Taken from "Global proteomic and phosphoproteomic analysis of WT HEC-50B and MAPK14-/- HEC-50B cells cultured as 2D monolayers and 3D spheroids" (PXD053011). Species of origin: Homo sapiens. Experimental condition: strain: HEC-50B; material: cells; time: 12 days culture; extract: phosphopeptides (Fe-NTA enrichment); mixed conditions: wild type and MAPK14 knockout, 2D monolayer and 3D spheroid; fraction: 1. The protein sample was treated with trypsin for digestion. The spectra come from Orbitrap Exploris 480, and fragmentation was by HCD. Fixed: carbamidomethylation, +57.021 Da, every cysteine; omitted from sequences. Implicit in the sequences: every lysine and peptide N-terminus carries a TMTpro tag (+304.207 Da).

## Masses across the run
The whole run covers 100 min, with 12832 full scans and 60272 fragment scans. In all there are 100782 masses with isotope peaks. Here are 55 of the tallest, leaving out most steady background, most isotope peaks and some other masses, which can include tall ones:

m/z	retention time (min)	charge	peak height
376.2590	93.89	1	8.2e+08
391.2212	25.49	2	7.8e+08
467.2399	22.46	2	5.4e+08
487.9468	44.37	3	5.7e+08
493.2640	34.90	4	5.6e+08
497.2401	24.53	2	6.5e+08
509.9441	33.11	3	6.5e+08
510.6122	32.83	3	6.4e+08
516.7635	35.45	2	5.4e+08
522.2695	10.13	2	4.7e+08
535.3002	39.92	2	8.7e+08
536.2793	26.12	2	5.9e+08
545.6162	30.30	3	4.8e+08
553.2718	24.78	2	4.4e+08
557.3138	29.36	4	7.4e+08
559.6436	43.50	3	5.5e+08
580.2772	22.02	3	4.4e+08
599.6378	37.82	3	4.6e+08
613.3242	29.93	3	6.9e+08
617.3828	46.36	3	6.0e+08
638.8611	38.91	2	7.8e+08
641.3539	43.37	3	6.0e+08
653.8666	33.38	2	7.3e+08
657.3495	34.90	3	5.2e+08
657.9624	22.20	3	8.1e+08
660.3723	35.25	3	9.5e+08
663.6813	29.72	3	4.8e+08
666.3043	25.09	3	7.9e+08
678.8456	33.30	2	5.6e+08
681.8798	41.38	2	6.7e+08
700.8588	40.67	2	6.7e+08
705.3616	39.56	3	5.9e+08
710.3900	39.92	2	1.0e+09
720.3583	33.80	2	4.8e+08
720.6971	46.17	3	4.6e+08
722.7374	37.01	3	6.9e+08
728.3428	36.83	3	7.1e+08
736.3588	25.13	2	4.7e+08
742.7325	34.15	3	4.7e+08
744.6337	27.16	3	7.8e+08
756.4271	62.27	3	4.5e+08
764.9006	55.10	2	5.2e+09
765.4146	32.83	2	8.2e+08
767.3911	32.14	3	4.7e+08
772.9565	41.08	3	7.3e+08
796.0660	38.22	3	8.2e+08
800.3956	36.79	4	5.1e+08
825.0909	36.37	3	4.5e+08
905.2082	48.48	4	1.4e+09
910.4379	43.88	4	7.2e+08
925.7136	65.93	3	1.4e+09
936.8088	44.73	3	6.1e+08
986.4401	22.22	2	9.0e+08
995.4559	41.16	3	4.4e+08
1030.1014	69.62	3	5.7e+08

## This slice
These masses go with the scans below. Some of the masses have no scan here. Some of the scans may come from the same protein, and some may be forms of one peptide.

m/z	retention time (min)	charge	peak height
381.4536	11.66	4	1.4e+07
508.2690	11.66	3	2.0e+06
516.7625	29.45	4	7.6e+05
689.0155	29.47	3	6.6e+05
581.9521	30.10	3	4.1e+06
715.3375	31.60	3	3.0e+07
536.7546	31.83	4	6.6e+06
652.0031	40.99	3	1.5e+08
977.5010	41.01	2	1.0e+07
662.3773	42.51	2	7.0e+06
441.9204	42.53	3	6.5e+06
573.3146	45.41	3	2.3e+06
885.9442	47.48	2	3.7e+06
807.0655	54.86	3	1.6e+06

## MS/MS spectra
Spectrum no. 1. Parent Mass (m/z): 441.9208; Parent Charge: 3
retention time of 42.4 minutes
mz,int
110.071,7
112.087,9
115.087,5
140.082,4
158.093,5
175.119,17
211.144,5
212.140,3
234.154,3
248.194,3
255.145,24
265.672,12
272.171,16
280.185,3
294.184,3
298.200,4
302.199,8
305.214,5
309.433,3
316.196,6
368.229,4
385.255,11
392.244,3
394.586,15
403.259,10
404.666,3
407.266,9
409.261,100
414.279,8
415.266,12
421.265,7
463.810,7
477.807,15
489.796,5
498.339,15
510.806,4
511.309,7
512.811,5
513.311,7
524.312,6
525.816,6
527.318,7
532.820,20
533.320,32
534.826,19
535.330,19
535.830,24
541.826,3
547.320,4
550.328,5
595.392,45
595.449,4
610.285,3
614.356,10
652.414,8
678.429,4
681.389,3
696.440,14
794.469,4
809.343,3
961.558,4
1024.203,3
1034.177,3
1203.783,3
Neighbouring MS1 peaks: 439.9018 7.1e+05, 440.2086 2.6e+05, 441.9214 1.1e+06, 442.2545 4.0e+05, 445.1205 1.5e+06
Matched peaks: y1+ 175.119; y2+ 272.171; y3+ 385.255; y4+ 498.339; y5+ 595.392; y5++ 298.200; y6+ 696.440; y1-NH3+ 158.093; y2-NH3+ 255.145; y3-NH3+ 368.229; y6-H2O+ 678.429; b2-H3PO4++ 265.672; b3-H3PO4++ 316.196; b5-H3PO4++ 421.265; b6-H3PO4++ 477.807; p-H3PO4+++ 409.261; PL internal 211.144; Imm-R-NH3 112.087; whole tag 305.214
Match: S(ph)RTPLLPR - highly likely, 90% / SRT(ph)PLLPR - less likely, 10%
The peaks do not settle the modification site.

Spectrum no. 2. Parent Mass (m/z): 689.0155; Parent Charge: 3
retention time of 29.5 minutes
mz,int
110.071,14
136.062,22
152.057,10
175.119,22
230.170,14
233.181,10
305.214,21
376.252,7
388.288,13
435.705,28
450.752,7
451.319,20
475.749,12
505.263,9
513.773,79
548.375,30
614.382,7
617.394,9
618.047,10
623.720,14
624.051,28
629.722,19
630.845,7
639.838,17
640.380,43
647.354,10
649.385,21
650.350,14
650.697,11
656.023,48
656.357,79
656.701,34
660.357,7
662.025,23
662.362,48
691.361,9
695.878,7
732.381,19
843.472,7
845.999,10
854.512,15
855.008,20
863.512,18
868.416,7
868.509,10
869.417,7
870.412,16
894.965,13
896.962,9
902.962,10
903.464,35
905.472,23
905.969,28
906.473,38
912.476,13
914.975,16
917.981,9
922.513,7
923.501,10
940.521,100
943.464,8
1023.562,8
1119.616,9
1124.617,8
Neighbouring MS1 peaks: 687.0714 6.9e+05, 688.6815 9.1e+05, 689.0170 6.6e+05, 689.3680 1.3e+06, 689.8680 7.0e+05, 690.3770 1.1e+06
Matched peaks: y1+ 175.119; y6+ 647.354; y8+ 843.472; y9+ 940.521; y9-H2O+ 922.513; y9-NH3+ 923.501; y10-H3PO4+ 1023.562; y13-H3PO4++ 662.362; b7-H3PO4++ 513.773; b10-H3PO4++ 660.357; b11-H3PO4++ 695.878; p-H3PO4+++ 656.023; Imm-H 110.071; whole tag 305.214; p-H3PO4+++ M+1 656.357
Match: NHSGSRT(ph)PPVALNSSR at M+1 - highly likely, 85%

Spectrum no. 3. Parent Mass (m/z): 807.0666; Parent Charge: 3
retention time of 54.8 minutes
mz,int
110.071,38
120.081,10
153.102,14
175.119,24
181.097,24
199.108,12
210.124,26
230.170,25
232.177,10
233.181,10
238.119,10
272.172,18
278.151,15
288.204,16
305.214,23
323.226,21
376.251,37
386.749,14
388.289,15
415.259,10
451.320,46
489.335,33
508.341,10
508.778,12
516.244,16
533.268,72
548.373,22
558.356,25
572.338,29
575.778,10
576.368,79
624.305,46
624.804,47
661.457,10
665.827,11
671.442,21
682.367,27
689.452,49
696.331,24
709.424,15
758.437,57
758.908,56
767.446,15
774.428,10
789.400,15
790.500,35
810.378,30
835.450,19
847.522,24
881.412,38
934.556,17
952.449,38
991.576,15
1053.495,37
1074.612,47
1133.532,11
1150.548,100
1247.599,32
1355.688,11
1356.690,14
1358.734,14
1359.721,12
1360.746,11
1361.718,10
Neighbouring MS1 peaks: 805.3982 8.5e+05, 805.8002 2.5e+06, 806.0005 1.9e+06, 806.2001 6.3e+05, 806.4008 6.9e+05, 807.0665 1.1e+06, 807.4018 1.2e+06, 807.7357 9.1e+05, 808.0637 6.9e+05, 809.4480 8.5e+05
Matched peaks: y1+ 175.119; y5+ 533.268; y6+ 696.331; y7+ 810.378; y8+ 881.412; y9+ 952.449; y10+ 1053.495; y11+ 1150.548; y11++ 575.778; y12+ 1247.599; y12++ 624.305; b1+ 376.251; b2+ 489.335; b3+ 576.368; b4+ 689.452; b5+ 790.500; b6+ 847.522; b7+ 934.556; b8+ 991.576; y5-NH3+ 516.244; y11-NH3+ 1133.532; y13-H3PO4++ 665.827; b3-H2O+ 558.356; b4-H2O+ 671.442; b9-H3PO4+ 1074.612; a3+ 548.373; a4+ 661.457; PT-H2O internal 181.097; PT internal 199.108; LSLT internal 415.259; whole tag 305.214; y12++ M+1 624.804
Match: ALSLTGSGT(ph)PPTAANYPSSSR - almost certain, 99%

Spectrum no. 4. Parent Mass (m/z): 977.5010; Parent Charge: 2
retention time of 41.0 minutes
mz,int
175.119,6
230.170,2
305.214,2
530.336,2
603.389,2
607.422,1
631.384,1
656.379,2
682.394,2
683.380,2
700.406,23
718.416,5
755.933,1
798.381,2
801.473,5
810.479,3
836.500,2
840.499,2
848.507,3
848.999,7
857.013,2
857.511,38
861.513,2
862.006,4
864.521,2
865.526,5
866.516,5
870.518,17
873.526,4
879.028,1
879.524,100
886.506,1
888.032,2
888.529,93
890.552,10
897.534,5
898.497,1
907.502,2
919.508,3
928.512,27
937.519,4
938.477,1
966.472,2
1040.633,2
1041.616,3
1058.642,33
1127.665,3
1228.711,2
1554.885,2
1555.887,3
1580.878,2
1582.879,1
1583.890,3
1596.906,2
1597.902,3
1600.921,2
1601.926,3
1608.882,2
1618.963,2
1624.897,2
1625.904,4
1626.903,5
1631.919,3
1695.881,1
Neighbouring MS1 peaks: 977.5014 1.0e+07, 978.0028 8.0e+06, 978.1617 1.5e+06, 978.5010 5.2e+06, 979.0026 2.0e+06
Matched peaks: y1+ 175.119; y2+ 607.422; y4+ 890.552; y6+ 1058.642; y4-NH3+ 873.526; y6-NH3+ 1041.616; y7-H3PO4+ 1127.665; y8-H3PO4+ 1228.711; b2-H3PO4+ 530.336; b3-H3PO4+ 631.384; b4-H3PO4+ 798.381; b6-H3PO4+ 966.472; p-H3PO4++ 928.512; whole tag 305.214
Match: S(ph)RTS(ph)PAPWKR - almost certain, 99%

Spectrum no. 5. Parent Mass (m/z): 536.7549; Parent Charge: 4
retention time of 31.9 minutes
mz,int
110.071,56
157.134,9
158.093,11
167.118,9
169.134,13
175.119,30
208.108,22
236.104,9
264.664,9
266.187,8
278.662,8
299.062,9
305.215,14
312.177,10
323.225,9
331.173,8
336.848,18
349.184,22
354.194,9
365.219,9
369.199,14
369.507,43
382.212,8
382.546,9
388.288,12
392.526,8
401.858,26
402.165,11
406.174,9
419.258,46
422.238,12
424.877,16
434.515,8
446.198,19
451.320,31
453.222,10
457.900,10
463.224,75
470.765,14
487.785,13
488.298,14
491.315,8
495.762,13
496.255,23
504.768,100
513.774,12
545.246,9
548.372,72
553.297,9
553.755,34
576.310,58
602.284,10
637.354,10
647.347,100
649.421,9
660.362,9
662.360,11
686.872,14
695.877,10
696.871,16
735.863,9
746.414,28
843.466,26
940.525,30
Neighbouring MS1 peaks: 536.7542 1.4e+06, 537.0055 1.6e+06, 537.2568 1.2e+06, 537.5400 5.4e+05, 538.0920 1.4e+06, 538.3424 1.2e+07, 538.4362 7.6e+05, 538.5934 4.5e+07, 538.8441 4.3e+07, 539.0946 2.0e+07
Matched peaks: y1+ 175.119; y3+ 349.184; y4+ 463.224; y5+ 576.310; y6+ 647.347; y7+ 746.414; y8+ 843.466; y8++ 422.238; y9+ 940.525; y9++ 470.765; b1+ 419.258; b2++ 278.662; b7+++ 402.165; b8+++ 434.515; y1-NH3+ 158.093; y3-H2O+ 331.173; y4-NH3+ 446.198; y13-H3PO4++ 662.360; b7-H3PO4++ 553.755; b8-H3PO4++ 602.284; b11-H3PO4++ 735.863; PPVA internal 365.219; Imm-H 110.071; whole tag 305.215
Match: NHS(ph)GSRT(ph)PPVALNSSR - about even, 60% / NHS(ph)GS(ph)RTPPVALNSSR - less likely, 35% / NHSGS(ph)RT(ph)PPVALNSSR - less likely, 5%
The peaks do not settle the modification site.

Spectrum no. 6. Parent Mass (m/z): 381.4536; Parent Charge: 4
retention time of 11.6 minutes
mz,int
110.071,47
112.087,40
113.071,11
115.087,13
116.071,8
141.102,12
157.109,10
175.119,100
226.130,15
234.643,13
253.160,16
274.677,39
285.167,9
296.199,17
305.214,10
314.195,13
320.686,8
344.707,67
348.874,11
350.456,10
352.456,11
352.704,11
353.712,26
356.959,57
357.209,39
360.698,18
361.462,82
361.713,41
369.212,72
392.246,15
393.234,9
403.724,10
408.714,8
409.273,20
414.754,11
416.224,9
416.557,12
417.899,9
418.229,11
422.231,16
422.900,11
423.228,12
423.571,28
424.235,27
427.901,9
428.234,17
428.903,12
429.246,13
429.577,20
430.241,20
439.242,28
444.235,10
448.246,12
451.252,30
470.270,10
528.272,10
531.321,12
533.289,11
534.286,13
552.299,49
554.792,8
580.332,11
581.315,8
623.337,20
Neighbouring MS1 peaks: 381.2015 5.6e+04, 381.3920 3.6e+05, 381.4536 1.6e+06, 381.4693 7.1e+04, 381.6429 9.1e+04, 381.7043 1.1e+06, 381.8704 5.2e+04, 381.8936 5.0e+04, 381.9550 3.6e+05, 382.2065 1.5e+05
Matched peaks: y1+ 175.119; y3++ 234.643; y4++ 285.167; y5++ 320.686; y6++ 369.212; b1+ 392.246; b2++ 274.677; y1-H2O+ 157.109; y2-NH3+ 314.195; y3-NH3+ 451.252; y3-NH3++ 226.130; y4-NH3+ 552.299; y5-NH3+ 623.337; y6-NH3++ 360.698; y7-H3PO4++ 403.724; y8-H3PO4++ 439.242; b2-NH3+ 531.321; b4-H3PO4++ 344.707; b5-H3PO4++ 393.234; p-H3PO4++++ 356.959; Imm-H 110.071; Imm-R-NH3 112.087; whole tag 305.214; p-H3PO4++++ M+1 357.209
Match: SRAS(ph)PATHRR - almost certain, 99%

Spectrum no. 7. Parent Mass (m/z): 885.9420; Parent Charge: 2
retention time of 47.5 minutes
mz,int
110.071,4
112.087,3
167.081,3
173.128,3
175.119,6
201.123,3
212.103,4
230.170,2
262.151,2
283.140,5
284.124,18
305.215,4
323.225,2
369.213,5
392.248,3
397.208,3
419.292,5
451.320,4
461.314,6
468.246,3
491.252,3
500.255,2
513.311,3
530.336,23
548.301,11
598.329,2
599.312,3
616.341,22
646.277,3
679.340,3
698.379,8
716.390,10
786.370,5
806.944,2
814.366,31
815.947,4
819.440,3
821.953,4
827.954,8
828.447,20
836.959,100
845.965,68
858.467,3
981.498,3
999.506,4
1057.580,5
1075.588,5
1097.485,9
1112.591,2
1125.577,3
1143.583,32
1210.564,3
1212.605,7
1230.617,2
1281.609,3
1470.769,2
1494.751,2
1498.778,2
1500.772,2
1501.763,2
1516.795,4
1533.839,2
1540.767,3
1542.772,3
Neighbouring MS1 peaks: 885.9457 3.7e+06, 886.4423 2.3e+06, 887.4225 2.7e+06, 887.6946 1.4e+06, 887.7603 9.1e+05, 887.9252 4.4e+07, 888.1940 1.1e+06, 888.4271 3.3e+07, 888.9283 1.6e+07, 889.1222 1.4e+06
Matched peaks: y1+ 175.119; y2+ 262.151; y6+ 616.341; y8+ 858.467; y11+ 1143.583; b1+ 461.314; y6-H2O+ 598.329; y6-NH3+ 599.312; y11-H2O+ 1125.577; y12-H3PO4+ 1212.605; b2-H3PO4+ 530.336; b7-H3PO4+ 1057.580; p-H3PO4++ 836.959; EPLG internal 397.208; Imm-R-NH3 112.087; whole tag 305.215
Match: RS(ph)PGMLEPLGSSR - highly likely, 90%

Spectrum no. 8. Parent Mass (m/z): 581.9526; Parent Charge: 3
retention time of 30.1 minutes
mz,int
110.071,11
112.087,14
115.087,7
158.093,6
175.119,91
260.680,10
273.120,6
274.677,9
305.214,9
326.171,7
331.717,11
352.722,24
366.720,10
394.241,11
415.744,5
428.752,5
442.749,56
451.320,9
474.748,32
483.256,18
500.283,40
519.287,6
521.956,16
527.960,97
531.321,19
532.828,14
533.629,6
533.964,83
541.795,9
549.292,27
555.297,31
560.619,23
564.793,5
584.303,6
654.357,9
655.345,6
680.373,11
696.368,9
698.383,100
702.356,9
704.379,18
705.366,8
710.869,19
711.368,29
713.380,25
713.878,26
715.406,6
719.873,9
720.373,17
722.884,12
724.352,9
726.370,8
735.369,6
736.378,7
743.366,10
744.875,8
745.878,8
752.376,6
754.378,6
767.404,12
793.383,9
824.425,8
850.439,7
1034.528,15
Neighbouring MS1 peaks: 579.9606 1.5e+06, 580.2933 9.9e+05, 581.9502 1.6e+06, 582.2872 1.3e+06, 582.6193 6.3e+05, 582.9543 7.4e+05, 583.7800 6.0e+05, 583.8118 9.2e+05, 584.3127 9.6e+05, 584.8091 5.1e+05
Matched peaks: y1+ 175.119; y4+ 500.283; y6+ 698.383; b2++ 274.677; b4++ 366.720; y1-NH3+ 158.093; y2-NH3+ 273.120; y4-NH3+ 483.256; y5-NH3+ 584.303; y6-H2O+ 680.373; y7-H3PO4+ 767.404; b2-NH3+ 531.321; b4-NH3+ 715.406; b6-H3PO4++ 474.748; b11-H3PO4++ 736.378; p-H3PO4+++ 549.292; p-CH4SO+++ 560.619; PLD internal 326.171; Imm-R-NH3 112.087; whole tag 305.214
Match: SRPSM(ox)S(ph)PTPLDR - almost certain, 99%

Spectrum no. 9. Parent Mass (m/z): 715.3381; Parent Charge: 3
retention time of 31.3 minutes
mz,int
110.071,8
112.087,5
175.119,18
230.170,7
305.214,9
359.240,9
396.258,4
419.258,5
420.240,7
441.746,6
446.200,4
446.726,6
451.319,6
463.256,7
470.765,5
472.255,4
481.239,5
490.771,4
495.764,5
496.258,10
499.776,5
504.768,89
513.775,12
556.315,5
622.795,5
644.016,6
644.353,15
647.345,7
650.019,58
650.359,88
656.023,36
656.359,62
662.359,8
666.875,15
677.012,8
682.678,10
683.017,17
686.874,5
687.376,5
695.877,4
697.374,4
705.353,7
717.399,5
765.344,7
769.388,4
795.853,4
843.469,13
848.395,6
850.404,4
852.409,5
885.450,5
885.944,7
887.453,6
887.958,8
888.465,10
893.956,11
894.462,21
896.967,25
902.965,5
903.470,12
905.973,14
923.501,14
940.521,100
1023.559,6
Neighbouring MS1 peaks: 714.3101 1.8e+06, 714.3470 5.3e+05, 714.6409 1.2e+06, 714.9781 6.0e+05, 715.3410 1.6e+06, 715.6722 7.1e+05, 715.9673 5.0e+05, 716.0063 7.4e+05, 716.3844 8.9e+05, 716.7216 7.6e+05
Matched peaks: y1+ 175.119; y6+ 647.345; y8+ 843.469; y9+ 940.521; y9++ 470.765; b1+ 419.258; b2+ 556.315; y4-NH3+ 446.200; y9-NH3+ 923.501; y10-H3PO4+ 1023.559; y13-H3PO4++ 662.359; b5-H3PO4+ 769.388; p-H3PO4+++ 682.678; Imm-H 110.071; Imm-R-NH3 112.087; whole tag 305.214; p-H3PO4+++ M+1 683.017
Match: NHS(ph)GSRT(ph)PPVALNSSR - highly likely, 90% / NHSGS(ph)RT(ph)PPVALNSSR - less likely, 5%
The peaks do not settle the modification site.

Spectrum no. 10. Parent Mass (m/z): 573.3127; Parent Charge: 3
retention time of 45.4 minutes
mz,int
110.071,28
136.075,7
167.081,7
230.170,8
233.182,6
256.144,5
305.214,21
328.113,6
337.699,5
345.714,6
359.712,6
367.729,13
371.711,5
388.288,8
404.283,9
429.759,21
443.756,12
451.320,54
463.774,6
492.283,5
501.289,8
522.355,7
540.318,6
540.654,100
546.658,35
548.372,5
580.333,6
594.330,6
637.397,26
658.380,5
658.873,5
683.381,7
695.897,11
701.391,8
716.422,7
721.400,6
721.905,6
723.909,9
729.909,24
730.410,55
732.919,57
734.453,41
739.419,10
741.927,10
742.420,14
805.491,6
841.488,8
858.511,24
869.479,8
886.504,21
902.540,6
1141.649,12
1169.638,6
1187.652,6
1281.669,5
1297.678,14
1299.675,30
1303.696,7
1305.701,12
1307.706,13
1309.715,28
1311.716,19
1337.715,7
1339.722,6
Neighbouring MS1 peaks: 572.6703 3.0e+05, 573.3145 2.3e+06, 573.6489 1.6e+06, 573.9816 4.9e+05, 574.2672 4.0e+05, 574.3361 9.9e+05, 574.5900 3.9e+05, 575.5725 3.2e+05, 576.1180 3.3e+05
Matched peaks: y1+ 451.320; y2+ 637.397; y3+ 734.453; y3++ 367.729; y4+ 805.491; y5+ 902.540; b4-H3PO4++ 359.712; b6-H3PO4+ 886.504; b6-H3PO4++ 443.756; b7-H3PO4++ 492.283; b8-H3PO4+ 1169.638; p-H3PO4+++ 540.654; whole tag 305.214
Match: SRTS(ph)PAPWK - more likely than not, 65% / S(ph)RTSPAPWK - less likely, 25% / SRT(ph)SPAPWK - less likely, 10%
The peaks do not settle the modification site.

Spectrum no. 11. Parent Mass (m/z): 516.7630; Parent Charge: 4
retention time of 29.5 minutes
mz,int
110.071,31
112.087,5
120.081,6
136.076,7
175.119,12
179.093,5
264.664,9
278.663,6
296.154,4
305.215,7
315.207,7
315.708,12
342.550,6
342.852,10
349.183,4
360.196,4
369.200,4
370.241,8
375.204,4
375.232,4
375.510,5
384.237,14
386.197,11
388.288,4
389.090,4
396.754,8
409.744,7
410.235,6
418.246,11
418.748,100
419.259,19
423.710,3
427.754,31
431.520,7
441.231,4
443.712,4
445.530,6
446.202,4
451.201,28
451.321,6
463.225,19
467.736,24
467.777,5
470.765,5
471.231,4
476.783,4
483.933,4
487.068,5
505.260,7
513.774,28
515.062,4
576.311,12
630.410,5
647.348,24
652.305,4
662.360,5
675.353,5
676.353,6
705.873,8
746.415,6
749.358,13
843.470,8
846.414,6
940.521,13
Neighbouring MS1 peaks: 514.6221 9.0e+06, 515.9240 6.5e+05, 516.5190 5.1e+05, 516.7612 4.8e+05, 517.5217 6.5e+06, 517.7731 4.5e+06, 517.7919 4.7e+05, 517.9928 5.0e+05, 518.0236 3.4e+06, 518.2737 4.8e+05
Compared with scan 9, this peptide measures about 79.97 Da lighter. Shared peaks include scan 9's b1+, y1+, y6+, y8+, y9+ and y9++.
Matched peaks: y1+ 175.119; y3+ 349.183; y4+ 463.225; y5+ 576.311; y6+ 647.348; y7+ 746.415; y8+ 843.470; y9+ 940.521; y9++ 470.765; b1+ 419.259; b2++ 278.663; b7+++ 375.510; y4-NH3+ 446.202; y13-H3PO4++ 662.360; y14-H3PO4++ 705.873; b7-H3PO4++ 513.774; Imm-H 110.071; Imm-R-NH3 112.087; whole tag 305.215
Match: NHSGSRT(ph)PPVALNSSR - more likely than not, 75% / NHSGS(ph)RTPPVALNSSR - less likely, 20%
The peaks do not settle the modification site.

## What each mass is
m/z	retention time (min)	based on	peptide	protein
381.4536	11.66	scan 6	SRAS(ph)PATHRR	SRRM2
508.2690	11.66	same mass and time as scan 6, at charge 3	SRAS(ph)PATHRR	SRRM2
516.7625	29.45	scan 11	NHSGSRT(ph)PPVALNSSR (site uncertain)	SRRM2
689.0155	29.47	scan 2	NHSGSRT(ph)PPVALNSSR at M+1	SRRM2
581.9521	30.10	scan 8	SRPSM(ox)S(ph)PTPLDR	SRRM2
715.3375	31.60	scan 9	NHS(ph)GSRT(ph)PPVALNSSR (site uncertain)	SRRM2
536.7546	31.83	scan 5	NHS(ph)GSRT(ph)PPVALNSSR (site uncertain)	SRRM2
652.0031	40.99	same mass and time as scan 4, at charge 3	S(ph)RTS(ph)PAPWKR	SRRM2
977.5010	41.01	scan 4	S(ph)RTS(ph)PAPWKR	SRRM2
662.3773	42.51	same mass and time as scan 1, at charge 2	S(ph)RTPLLPR (site uncertain)	SRRM2
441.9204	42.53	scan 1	S(ph)RTPLLPR (site uncertain)	SRRM2
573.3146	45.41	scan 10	SRTS(ph)PAPWK (site uncertain)	SRRM2
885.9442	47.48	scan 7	RS(ph)PGMLEPLGSSR	SRRM2
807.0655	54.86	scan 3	ALSLTGSGT(ph)PPTAANYPSSSR	SRRM2

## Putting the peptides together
- Scans 1, 2, 3, 4, 5, 6, 7, 8, 9, 10 and 11: 8 peptides of Serine/arginine repetitive matrix protein 2 (SRRM2, Q9UQ35). These scans cover residues 1854-1863, 1866-1875, 2032-2039, 2098-2113, 2118-2129, 2131-2143 and 2308-2328 of its 2752 residues.